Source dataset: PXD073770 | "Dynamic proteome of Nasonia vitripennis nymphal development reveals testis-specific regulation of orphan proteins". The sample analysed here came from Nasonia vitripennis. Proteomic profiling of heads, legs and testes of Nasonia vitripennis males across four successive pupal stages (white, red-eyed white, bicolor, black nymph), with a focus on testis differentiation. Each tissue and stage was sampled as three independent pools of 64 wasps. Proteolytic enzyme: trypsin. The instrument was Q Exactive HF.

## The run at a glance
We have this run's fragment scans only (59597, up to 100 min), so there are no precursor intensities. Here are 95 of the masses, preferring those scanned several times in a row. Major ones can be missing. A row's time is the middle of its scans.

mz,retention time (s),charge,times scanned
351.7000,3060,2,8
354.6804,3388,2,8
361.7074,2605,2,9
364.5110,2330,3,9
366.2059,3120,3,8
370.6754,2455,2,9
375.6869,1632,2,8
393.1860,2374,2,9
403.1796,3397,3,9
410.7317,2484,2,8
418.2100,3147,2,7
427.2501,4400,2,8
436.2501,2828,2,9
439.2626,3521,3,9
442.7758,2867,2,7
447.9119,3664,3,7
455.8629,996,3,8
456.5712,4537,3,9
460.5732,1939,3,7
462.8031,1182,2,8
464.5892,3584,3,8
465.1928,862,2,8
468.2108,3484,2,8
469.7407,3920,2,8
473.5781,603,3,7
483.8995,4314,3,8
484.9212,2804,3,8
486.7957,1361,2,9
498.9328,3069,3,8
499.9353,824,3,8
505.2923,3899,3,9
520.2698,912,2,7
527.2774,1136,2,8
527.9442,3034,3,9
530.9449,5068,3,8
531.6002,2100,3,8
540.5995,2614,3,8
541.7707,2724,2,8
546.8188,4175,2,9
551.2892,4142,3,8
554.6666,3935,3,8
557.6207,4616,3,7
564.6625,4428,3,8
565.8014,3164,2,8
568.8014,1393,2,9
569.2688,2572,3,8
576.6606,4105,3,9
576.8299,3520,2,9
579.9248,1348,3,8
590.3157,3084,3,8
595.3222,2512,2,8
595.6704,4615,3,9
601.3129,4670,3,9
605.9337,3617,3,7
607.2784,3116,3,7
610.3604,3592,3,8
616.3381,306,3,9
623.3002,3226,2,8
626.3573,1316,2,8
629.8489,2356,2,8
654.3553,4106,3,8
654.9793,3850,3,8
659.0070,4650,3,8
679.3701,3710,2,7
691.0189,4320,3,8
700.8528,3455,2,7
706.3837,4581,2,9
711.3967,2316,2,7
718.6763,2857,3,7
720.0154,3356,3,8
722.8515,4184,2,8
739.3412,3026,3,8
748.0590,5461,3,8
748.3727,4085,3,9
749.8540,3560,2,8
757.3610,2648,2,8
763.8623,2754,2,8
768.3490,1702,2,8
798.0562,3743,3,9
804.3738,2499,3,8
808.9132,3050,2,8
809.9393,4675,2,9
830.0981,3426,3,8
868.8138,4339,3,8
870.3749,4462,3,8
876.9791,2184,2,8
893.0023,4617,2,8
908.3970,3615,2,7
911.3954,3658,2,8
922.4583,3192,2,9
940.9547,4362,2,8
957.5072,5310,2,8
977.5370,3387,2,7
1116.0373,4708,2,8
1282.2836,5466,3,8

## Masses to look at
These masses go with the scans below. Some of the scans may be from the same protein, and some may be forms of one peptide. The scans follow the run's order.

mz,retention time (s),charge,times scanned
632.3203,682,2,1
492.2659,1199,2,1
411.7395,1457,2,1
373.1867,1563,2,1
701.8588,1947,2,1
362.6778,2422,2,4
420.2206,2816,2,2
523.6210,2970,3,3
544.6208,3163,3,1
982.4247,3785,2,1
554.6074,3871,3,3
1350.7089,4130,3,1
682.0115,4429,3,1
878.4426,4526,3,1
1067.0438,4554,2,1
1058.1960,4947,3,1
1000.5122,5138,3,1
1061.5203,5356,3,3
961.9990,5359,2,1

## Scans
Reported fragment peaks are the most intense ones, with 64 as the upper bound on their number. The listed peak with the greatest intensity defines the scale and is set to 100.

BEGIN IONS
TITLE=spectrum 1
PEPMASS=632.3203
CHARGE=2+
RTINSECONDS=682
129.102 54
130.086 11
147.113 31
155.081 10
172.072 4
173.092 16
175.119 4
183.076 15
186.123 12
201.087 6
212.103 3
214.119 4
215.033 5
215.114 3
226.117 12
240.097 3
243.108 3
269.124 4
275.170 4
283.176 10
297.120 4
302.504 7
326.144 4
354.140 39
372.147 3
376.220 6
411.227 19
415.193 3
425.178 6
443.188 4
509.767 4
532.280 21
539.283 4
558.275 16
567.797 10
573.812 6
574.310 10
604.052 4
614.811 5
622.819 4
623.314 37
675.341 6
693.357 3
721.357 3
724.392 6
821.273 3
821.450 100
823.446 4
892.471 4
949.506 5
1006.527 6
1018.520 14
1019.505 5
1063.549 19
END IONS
Call: EAGGGAPGKYTGAK
Conf.: 99%
Source protein: chitinase (100117528, A0A7M7H4J2)
Fragment matches: 129.102 y1-H2O+ | 130.086 y1-NH3+ | 147.113 y1+ | 155.081 PG internal | 172.072 GGG internal | 173.092 a2+ | 183.076 b2-H2O+ | 186.123 GK internal | 201.087 b2+ | 226.117 GAP internal | 240.097 b3-H2O+ | 243.108 AGGG internal | 275.170 y3+ | 283.176 PGK internal | 297.120 b4-H2O+ | 354.140 b5-H2O+ | 372.147 b5+ | 376.220 y4+ | 411.227 y8++ | 415.193 a6+ | 425.178 b6-H2O+ | 443.188 b6+ | 532.280 y12++ | 539.283 y5+ | 567.797 y13++ | 623.314 precursor-H2O++ | 724.392 y7+ | 821.450 y8+ | 892.471 y9+ | 949.506 y10+ | 1006.527 y11+ | 1063.549 y12+

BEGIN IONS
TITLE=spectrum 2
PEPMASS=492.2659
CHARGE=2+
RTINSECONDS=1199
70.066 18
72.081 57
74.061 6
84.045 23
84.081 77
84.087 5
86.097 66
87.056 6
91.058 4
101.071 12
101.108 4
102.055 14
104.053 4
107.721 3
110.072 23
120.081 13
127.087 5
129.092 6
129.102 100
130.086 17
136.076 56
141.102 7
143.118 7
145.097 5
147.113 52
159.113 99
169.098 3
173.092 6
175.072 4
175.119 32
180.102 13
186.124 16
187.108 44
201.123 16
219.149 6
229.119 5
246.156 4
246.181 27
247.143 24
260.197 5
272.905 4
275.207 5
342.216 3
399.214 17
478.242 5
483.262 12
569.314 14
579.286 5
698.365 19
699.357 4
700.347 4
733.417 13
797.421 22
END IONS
Call: SVVEFM[Oxidation]KK
Conf.: 99%
Source protein: chitinase (100117528, A0A7M7H4J2)
Fragment matches: 72.081 imm. V | 84.045 imm. E-H2O | 84.081 imm. K-NH3 | 101.108 imm. K | 102.055 imm. E | 104.053 imm. M | 120.081 imm. F | 129.102 y1-H2O+ | 130.086 y1-NH3+ | 147.113 y1+ | 159.113 a2+ | 169.098 b2-H2O+ | 187.108 b2+ | 275.207 y2+ | 399.214 y6++ | 483.262 precursor-H2O++ | 569.314 y4+ | 797.421 y6+

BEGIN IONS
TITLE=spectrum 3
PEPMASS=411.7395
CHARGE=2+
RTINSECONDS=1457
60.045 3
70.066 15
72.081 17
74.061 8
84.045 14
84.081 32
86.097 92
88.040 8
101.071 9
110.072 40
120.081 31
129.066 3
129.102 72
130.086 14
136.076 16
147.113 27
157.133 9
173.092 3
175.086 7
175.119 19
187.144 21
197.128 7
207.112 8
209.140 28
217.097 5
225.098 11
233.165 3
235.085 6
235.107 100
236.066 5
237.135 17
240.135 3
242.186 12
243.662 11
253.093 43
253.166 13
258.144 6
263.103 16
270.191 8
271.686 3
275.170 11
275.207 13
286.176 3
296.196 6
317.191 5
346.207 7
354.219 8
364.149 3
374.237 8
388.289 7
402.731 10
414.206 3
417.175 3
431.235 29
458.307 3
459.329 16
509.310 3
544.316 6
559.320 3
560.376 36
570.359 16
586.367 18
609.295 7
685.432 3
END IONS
Call: DFTALKK
Conf.: 75%
Alternative assignments: none of these, probability 25%
Source protein: chitinase (100117528, A0A7M7H4J2), if the peptide is right
Fragment matches: 74.061 imm. T | 84.081 imm. K-NH3 | 86.097 imm. L/I | 88.040 a1+ | 120.081 imm. F | 129.102 y1-H2O+ | 130.086 y1-NH3+ | 147.113 y1+ | 235.107 a2+ | 263.103 b2+ | 271.686 y5-H2O++ | 275.207 y2+ | 286.176 TAL internal | 364.149 b3+ | 388.289 y3+ | 402.731 precursor-H2O++ | 417.175 b4-H2O+ | 459.329 y4+ | 560.376 y5+

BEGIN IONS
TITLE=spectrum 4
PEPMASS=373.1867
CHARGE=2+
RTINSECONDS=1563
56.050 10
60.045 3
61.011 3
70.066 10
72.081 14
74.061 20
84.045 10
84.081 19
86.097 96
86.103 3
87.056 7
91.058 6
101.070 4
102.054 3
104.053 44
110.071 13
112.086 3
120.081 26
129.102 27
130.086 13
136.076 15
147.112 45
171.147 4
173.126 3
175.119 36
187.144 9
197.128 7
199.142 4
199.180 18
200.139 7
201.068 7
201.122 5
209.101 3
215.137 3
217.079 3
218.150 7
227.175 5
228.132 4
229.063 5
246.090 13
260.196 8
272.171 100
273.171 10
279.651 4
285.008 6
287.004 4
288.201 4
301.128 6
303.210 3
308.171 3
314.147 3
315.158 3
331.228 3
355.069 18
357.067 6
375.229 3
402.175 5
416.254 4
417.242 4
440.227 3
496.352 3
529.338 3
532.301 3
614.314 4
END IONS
Call: not identified

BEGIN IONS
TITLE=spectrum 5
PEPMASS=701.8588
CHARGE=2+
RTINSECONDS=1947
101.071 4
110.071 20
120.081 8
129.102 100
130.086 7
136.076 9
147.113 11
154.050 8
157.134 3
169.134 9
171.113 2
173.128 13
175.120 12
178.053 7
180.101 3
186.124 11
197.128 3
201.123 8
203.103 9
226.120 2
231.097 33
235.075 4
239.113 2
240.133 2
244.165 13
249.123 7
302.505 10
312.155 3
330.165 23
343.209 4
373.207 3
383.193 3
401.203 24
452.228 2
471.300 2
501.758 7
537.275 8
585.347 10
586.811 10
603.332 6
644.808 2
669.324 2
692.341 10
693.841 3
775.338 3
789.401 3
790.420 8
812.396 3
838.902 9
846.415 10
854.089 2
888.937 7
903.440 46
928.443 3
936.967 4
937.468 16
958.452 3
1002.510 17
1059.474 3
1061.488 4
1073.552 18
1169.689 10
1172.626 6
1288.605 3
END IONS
Call: TEVAVGGWGEGGRK
Conf.: 99%
Source protein: chitinase (100117528, A0A7M7H4J2)
Fragment matches: 129.102 y1-H2O+ | 130.086 y1-NH3+ | 147.113 y1+ | 171.113 VA internal | 203.103 a2+ | 231.097 b2+ | 312.155 b3-H2O+ | 330.165 b3+ | 343.209 y3-NH3+ | 373.207 a4+ | 383.193 b4-H2O+ | 401.203 b4+ | 452.228 y9++ | 501.758 y10++ | 537.275 y11++ | 586.811 y12++ | 789.401 y7+ | 846.415 y8+ | 903.440 y9+ | 1002.510 y10+ | 1073.552 y11+ | 1172.626 y12+

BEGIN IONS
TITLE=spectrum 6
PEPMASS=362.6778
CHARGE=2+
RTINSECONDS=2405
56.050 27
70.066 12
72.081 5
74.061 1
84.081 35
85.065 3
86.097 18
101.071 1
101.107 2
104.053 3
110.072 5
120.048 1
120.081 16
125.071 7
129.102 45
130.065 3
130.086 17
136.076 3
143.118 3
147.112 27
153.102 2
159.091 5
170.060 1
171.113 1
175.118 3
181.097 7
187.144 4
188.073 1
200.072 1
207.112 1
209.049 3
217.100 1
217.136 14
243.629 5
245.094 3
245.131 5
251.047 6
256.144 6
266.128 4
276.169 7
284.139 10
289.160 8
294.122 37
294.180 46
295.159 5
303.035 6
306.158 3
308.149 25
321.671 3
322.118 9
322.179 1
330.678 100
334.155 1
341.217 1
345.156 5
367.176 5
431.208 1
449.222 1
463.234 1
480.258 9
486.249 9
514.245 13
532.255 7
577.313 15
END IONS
Call: unassigned

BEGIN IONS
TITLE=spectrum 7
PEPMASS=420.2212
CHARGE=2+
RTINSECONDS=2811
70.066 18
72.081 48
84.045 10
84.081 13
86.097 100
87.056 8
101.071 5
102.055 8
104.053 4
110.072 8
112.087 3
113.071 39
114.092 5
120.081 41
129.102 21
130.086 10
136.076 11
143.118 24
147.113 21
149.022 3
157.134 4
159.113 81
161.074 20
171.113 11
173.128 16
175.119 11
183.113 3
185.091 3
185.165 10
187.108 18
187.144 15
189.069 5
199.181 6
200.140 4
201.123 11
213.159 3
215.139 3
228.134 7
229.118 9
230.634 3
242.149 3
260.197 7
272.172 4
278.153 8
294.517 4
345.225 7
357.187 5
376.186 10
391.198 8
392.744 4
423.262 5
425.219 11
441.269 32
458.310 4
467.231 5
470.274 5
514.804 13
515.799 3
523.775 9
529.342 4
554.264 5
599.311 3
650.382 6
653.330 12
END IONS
Against scan 2, this peptide measures about 144.09 Da lighter. The peaks in common include that scan's b2+ and y1+. Shifted by that mass: scan 2's y4+ to 425.219 (y3+ here), y6+ to 653.330 (y5+ here).
Call: SVVEFMK
Conf.: 99%
Source protein: chitinase (100117528, A0A7M7H4J2)
Fragment matches: 72.081 imm. V | 84.045 imm. E-H2O | 84.081 imm. K-NH3 | 102.055 imm. E | 104.053 imm. M | 120.081 imm. F | 129.102 y1-H2O+ | 130.086 y1-NH3+ | 147.113 y1+ | 159.113 a2+ | 187.108 b2+ | 278.153 y2+ | 376.186 VEF internal | 425.219 y3+ | 554.264 y4+ | 653.330 y5+

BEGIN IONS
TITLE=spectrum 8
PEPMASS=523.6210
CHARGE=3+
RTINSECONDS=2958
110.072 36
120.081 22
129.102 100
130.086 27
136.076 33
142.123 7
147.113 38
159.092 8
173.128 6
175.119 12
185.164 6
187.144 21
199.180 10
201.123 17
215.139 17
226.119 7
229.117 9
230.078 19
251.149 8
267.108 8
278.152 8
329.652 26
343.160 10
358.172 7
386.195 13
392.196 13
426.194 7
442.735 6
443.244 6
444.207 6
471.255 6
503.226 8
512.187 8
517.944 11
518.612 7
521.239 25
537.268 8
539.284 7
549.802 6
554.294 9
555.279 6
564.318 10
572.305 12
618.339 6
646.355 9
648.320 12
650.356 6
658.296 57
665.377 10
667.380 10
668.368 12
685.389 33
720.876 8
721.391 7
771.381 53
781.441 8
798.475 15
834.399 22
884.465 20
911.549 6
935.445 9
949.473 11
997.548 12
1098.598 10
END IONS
Call: KNDLTLILHENMK
Conf.: 99%
Source protein: chitinase (100117528, A0A7M7H4J2)
Fragment matches: 110.072 imm. H | 129.102 y1-H2O+ | 130.086 y1-NH3+ | 147.113 y1+ | 187.144 LT-CO internal | 201.123 DL-CO internal | 215.139 LT internal | 226.119 b2-NH3+ | 229.117 DL internal | 230.078 ND internal | 251.149 LH internal | 267.108 HE internal | 278.152 y2+ | 329.652 y5++ | 343.160 NDL internal | 358.172 b3+ | 386.195 y6++ | 392.196 y3+ | 442.735 y7++ | 444.207 NDLT internal | 471.255 b4+ | 503.226 y4-H2O+ | 517.944 precursor-NH3+++ | 521.239 y4+ | 549.802 y9++ | 554.294 b5-H2O+ | 555.279 b5-NH3+ | 572.305 b5+ | 646.355 b11++ | 658.296 y5+ | 667.380 b6-H2O+ | 685.389 b6+ | 720.876 y12++ | 771.381 y6+ | 781.441 b7-NH3+ | 798.475 b7+ | 884.465 y7+ | 911.549 b8+ | 997.548 y8+ | 1098.598 y9+

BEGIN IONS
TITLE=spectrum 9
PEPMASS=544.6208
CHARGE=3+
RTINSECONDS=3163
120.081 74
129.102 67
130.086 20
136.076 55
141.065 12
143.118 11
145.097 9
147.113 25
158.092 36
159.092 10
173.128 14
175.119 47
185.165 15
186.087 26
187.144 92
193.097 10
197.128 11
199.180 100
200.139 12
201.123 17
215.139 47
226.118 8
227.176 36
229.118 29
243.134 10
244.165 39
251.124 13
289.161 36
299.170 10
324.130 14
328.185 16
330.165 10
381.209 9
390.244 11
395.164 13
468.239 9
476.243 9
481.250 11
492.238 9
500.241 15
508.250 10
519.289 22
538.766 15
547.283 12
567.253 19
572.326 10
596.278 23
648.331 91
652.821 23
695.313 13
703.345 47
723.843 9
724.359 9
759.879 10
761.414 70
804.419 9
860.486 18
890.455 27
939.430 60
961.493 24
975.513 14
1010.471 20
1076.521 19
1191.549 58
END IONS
Call: LLTLDDAEIEESKR
Conf.: 99%
Source protein: RNA-binding protein 25 (A0A7M7H746)
Fragment matches: 158.092 y1-NH3+ | 175.119 y1+ | 187.144 LT-CO internal | 197.128 LT-H2O internal | 199.180 a2+ | 201.123 LD-CO internal | 215.139 LT internal | 227.176 b2+ | 229.118 LD internal | 243.134 EI internal | 330.165 TLD internal | 381.209 y6++ | 390.244 y3+ | 481.250 y8++ | 519.289 y4+ | 538.766 y9++ | 596.278 y10++ | 648.331 y5+ | 652.821 y11++ | 703.345 y12++ | 759.879 y13++ | 761.414 y6+ | 890.455 y7+ | 961.493 y8+ | 1076.521 y9+ | 1191.549 y10+

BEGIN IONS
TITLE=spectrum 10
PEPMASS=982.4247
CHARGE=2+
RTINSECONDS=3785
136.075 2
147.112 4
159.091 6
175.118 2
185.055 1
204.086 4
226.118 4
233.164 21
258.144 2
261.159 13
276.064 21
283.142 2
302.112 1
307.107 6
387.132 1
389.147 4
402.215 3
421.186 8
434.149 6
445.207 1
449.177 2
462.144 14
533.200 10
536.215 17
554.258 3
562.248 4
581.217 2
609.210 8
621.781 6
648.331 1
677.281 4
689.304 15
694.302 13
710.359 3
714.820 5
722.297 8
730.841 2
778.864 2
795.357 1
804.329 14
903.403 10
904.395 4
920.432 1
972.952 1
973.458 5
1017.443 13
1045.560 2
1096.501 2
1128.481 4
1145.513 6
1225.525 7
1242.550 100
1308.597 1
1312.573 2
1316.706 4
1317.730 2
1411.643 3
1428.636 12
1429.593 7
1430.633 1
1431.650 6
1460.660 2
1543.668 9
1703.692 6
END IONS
Call: FIC[Carbamidomethyl]DWPQNVDRPEC[Carbamidomethyl]Q
Conf.: 99%
Source protein: chitinase (100117528, A0A7M7H4J2)
Fragment matches: 159.091 imm. W | 226.118 PQ internal | 233.164 a2+ | 261.159 b2+ | 276.064 C[Carbamidomethyl]D internal | 302.112 DW internal | 307.107 y2+ | 387.132 PEC[Carbamidomethyl] internal | 389.147 IC[Carbamidomethyl]D internal | 421.186 b3+ | 462.144 C[Carbamidomethyl]DW internal | 533.200 y4+ | 536.215 b4+ | 554.258 PQNVD internal | 621.781 y10++ | 689.304 y5+ | 694.302 a5+ | 710.359 PQNVDR internal | 714.820 y11++ | 722.297 b5+ | 804.329 y6+ | 903.403 y7+ | 1017.443 y8+ | 1128.481 y9-NH3+ | 1145.513 y9+ | 1225.525 y10-NH3+ | 1242.550 y10+ | 1428.636 y11+ | 1431.650 b11+ | 1543.668 y12+ | 1703.692 y13+

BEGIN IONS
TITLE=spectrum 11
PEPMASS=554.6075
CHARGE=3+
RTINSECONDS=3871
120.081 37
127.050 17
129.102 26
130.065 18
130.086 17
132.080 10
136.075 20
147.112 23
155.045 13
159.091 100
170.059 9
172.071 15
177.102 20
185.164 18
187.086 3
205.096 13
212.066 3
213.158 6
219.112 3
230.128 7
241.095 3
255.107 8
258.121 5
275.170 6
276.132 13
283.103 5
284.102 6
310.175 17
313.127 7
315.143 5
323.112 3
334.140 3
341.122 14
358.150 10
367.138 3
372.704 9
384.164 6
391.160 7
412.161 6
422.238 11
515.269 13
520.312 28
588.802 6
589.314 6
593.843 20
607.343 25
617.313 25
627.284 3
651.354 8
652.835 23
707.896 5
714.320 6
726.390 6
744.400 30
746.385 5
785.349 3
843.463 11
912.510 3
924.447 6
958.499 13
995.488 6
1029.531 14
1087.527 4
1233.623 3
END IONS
Call: GNWAGFADVHSPLYK
Conf.: 99%
Source protein: chitinase (100117528, A0A7M7H4J2)
Fragment matches: 120.081 imm. F | 129.102 y1-H2O+ | 130.086 y1-NH3+ | 136.075 imm. Y | 147.112 y1+ | 155.045 b2-NH3+ | 159.091 imm. W | 172.071 b2+ | 177.102 GF-CO internal | 205.096 GF internal | 219.112 FA internal | 230.128 WA-CO internal | 258.121 WA internal | 276.132 AGF internal | 310.175 y2+ | 315.143 WAG internal | 334.140 FAD internal | 341.122 b3-NH3+ | 358.150 b3+ | 372.704 y6++ | 391.160 GFAD internal | 412.161 b4-NH3+ | 422.238 y7++ | 515.269 y9++ | 520.312 y4+ | 588.802 y10++ | 607.343 y5+ | 617.313 y11++ | 652.835 y12++ | 726.390 y6-H2O+ | 744.400 y6+ | 843.463 y7+ | 958.499 y8+ | 1029.531 y9+ | 1233.623 y11+

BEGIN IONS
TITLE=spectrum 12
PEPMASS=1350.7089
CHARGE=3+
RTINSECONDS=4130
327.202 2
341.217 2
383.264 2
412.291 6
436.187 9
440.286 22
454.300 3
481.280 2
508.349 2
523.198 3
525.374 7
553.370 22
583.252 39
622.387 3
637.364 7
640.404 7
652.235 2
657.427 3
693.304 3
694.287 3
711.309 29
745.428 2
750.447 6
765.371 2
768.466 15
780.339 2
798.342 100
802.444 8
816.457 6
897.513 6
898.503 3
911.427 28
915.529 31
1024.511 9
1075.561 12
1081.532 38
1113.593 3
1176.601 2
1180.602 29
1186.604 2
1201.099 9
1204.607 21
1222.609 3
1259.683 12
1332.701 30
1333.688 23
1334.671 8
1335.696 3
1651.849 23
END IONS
Call: no peptide assigned

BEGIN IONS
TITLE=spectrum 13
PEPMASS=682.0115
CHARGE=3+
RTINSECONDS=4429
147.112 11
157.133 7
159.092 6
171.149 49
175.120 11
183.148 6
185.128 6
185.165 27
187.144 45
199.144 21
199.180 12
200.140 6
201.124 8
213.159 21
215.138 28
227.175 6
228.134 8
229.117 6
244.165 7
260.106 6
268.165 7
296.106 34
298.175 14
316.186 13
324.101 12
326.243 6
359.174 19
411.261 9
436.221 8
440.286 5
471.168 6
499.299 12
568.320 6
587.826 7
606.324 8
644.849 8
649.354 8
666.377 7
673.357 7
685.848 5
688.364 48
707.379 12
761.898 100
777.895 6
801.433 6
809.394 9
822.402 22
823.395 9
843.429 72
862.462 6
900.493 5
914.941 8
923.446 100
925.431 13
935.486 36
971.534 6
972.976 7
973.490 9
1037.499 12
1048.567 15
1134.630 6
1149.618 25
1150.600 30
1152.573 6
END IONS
Call: VVC[Carbamidomethyl]YFSNWAVYRPGIGR
Conf.: 99%
Source protein: chitinase (100117528, A0A7M7H4J2)
Fragment matches: 159.092 imm. W | 171.149 a2+ | 175.120 y1+ | 199.144 b2+ | 228.134 GIG internal | 260.106 VC[Carbamidomethyl] internal | 268.165 PGI internal | 296.106 C[Carbamidomethyl]Y-CO internal | 324.101 C[Carbamidomethyl]Y internal | 359.174 b3+ | 471.168 C[Carbamidomethyl]YF internal | 499.299 y5+ | 587.826 y10++ | 644.849 y11++ | 688.364 y12++ | 761.898 y13++ | 801.433 y7-NH3+ | 843.429 y14++ | 923.446 y15++ | 971.534 y9-NH3+ | 972.976 y16++

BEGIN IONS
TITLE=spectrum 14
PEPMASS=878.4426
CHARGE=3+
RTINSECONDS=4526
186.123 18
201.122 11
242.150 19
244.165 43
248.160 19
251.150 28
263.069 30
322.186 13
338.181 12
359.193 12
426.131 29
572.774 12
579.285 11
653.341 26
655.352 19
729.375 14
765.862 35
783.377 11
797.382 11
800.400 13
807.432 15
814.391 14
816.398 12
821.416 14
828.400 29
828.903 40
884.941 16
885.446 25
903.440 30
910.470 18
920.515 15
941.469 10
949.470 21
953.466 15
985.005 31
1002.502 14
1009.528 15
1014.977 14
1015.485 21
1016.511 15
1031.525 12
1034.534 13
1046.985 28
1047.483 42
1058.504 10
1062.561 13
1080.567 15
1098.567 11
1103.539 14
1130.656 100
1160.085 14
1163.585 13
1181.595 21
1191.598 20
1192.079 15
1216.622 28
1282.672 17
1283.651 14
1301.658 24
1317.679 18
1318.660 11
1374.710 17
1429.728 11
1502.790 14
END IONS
Call: no reliable match
A peptide near this m/z would explain some peaks: IHM[Oxidation]NTGLFTTAFTTAVLYRDDTK (3+, m/z 878.11): 248.160 y2+ | 251.150 b2+ | 783.377 b7+ | 797.382 y6+ | 1009.528 y8+ | 1080.567 y9+ | 1282.672 y11+ | 1429.728 y12+

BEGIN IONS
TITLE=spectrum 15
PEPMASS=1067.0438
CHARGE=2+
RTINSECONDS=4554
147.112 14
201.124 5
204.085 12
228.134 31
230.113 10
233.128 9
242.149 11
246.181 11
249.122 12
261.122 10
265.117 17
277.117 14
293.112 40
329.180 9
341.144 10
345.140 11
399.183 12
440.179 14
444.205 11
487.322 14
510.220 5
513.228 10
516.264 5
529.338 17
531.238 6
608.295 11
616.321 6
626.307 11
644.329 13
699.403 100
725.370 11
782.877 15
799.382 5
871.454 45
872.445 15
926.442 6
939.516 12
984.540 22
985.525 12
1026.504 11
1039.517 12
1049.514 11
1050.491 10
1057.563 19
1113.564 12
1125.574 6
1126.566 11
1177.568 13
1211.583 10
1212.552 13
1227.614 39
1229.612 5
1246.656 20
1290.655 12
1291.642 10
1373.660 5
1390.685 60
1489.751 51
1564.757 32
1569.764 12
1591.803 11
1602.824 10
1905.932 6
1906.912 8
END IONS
Call: VQTDSIVYNEIGDPDQLVK
Conf.: 99%
Source protein: Translation initiation factor eIF2B subunit delta (A0A7M7H7M7)
Fragment matches: 147.112 y1+ | 201.124 SI internal | 228.134 b2+ | 230.113 QT internal | 242.149 QL internal | 246.181 y2+ | 329.180 b3+ | 341.144 PDQ internal | 345.140 QTD internal | 444.205 b4+ | 487.322 y4+ | 513.228 b5-H2O+ | 531.238 b5+ | 626.307 b6-H2O+ | 644.329 b6+ | 699.403 y6+ | 725.370 b7-H2O+ | 871.454 y8+ | 984.540 y9+ | 1113.564 y10+ | 1227.614 y11+ | 1373.660 y12-NH3+ | 1390.685 y12+ | 1489.751 y13+ | 1602.824 y14+ | 1905.932 y17+

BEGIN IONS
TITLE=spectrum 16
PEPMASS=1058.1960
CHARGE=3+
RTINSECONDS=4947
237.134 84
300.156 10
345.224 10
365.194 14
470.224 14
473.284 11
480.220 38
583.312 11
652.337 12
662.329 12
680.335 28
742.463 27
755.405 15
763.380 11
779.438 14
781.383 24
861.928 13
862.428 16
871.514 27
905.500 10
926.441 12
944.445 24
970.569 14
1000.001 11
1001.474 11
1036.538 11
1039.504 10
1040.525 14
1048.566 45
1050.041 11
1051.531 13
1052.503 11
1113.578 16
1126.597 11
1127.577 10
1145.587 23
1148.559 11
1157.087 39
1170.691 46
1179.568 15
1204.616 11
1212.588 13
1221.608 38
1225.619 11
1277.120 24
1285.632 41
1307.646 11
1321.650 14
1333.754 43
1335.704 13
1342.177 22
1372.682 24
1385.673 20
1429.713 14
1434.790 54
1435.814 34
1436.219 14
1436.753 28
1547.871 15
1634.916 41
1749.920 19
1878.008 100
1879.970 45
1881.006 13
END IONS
Call: GLETSLQESINYLNFC[Carbamidomethyl]RPSAVSMQNALK picked at isotope +2
Conf.: 90%
Source protein: Translation initiation factor eIF2B subunit delta (A0A7M7H7M7)
Fragment matches: 300.156 b3+ | 470.224 b5-H2O+ | 583.312 b6-H2O+ | 861.928 y15++ | 862.428 y15++ 13C | 1000.001 y17++ | 1040.525 b10-H2O+ | 1048.566 y10+ | 1051.531 precursor-H2O+++ | 1113.578 y19++ | 1127.577 y11-H2O+ | 1145.587 y11+ | 1148.559 y20-NH3++ | 1157.087 y20++ | 1212.588 y21-H2O++ | 1221.608 y21++ | 1277.120 y22-NH3++ | 1285.632 y22++ | 1342.177 y23++ | 1385.673 y24++ | 1436.219 y25++

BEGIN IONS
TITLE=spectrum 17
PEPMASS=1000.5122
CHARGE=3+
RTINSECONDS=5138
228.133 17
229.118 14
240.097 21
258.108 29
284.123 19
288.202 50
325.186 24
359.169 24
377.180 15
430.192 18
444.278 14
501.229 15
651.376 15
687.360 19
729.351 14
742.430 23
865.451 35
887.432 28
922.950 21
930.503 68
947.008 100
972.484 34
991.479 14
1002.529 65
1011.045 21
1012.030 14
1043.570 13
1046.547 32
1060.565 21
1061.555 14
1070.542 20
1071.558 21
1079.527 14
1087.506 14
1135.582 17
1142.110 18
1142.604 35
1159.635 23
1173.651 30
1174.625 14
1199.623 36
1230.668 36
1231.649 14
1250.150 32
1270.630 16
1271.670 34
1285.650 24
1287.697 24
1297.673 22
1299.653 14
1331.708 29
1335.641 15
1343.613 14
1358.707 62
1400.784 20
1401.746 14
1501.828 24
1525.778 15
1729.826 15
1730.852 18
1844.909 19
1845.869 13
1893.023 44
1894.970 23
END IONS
Call: ATEQATDYVQPFFTLQLDIEKAESVR
Conf.: 90%
Source protein: ubiquitinyl hydrolase 1 (100114334, A0A7M7ISG9)
Fragment matches: 284.123 b3-H2O+ | 325.186 VQP internal | 430.192 b4+ | 501.229 b5+ | 947.008 y16++ | 1002.529 y17-NH3++ | 1011.045 y17++ | 1046.547 y9+ | 1060.565 y18++ | 1142.110 y19++ | 1142.604 y10-NH3+ | 1159.635 y10+ | 1199.623 y20++ | 1250.150 y21++ | 1285.650 y22++ | 1287.697 y11+ | 1400.784 y12+ | 1501.828 y13+ | 1893.023 y16+

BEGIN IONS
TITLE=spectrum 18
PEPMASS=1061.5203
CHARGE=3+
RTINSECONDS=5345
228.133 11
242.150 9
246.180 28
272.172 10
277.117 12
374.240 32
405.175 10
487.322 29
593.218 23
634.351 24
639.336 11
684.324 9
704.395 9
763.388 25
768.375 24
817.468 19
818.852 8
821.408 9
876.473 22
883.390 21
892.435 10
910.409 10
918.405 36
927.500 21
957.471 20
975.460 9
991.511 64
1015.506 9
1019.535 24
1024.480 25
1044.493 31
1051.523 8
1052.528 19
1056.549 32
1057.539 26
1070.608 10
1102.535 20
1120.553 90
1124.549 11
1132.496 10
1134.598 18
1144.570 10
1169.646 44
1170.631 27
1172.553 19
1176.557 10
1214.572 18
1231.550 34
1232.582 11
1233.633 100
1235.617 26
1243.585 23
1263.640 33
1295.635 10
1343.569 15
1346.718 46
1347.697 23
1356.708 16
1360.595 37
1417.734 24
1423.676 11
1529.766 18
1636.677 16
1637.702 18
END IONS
Call: no peptide assigned

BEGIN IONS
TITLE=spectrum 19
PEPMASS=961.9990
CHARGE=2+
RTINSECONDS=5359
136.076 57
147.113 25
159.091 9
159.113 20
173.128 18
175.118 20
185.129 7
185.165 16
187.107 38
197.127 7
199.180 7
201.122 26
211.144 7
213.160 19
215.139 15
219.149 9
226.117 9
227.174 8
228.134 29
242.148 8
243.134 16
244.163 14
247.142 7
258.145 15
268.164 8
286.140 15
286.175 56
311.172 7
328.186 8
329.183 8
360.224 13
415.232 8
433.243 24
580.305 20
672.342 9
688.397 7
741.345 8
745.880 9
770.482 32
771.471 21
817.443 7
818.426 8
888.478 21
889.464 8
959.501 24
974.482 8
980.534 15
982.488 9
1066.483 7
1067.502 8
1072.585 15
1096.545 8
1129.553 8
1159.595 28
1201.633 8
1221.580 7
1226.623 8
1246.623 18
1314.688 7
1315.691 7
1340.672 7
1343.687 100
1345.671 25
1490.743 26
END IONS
Call: SVVFFPSPC[Carbamidomethyl]EALESLIK
Conf.: 99%
Source protein: Mediator of RNA polymerase II transcription subunit 25 (A0A7M7H978)
Fragment matches: 147.113 y1+ | 159.113 a2+ | 187.107 b2+ | 268.164 b3-H2O+ | 286.175 b3+ | 415.232 b4-H2O+ | 433.243 b4+ | 580.305 b5+ | 672.342 y12++ | 745.880 y13++ | 1159.595 y10+ | 1246.623 y11+ | 1343.687 y12+ | 1490.743 y13+

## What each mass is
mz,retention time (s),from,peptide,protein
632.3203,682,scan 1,EAGGGAPGKYTGAK,chitinase (A0A7M7H4J2)
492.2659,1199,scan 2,SVVEFM[Oxidation]KK,chitinase (A0A7M7H4J2)
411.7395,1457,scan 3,DFTALKK (uncertain),"chitinase (A0A7M7H4J2), if the peptide is right"
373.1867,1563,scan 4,no label,-
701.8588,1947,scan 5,TEVAVGGWGEGGRK,chitinase (A0A7M7H4J2)
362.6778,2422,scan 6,no label,-
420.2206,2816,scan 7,SVVEFMK,chitinase (A0A7M7H4J2)
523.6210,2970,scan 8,KNDLTLILHENMK,chitinase (A0A7M7H4J2)
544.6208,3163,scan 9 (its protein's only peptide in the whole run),LLTLDDAEIEESKR,RNA-binding protein 25 (A0A7M7H746) (rests on one peptide)
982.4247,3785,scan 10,FIC[Carbamidomethyl]DWPQNVDRPEC[Carbamidomethyl]Q,chitinase (A0A7M7H4J2)
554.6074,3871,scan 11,GNWAGFADVHSPLYK,chitinase (A0A7M7H4J2)
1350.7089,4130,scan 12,no label,-
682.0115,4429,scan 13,VVC[Carbamidomethyl]YFSNWAVYRPGIGR,chitinase (A0A7M7H4J2)
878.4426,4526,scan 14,no label,-
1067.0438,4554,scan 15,VQTDSIVYNEIGDPDQLVK,Translation initiation factor eIF2B subunit delta (A0A7M7H7M7)
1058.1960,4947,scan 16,GLETSLQESINYLNFC[Carbamidomethyl]RPSAVSMQNALK picked at isotope +2,Translation initiation factor eIF2B subunit delta (A0A7M7H7M7)
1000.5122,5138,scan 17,ATEQATDYVQPFFTLQLDIEKAESVR,ubiquitinyl hydrolase 1 (A0A7M7ISG9)
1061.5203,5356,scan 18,no label,-
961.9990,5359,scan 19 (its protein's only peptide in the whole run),SVVFFPSPC[Carbamidomethyl]EALESLIK,Mediator of RNA polymerase II transcription subunit 25 (A0A7M7H978) (rests on one peptide)

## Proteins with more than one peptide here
- Scans 1, 2, 5, 7, 8, 10, 11 and 13: 8 peptides of chitinase (100117528, A0A7M7H4J2). These scans cover residues 31-47, 104-117, 134-141, 225-239, 298-311, 390-402 and 524-538 of its 538 residues. Scan 3 may belong here too.
- Scans 15 and 16: 2 peptides of Translation initiation factor eIF2B subunit delta (A0A7M7H7M7). These scans cover residues 400-427 and 596-614 of its 675 residues.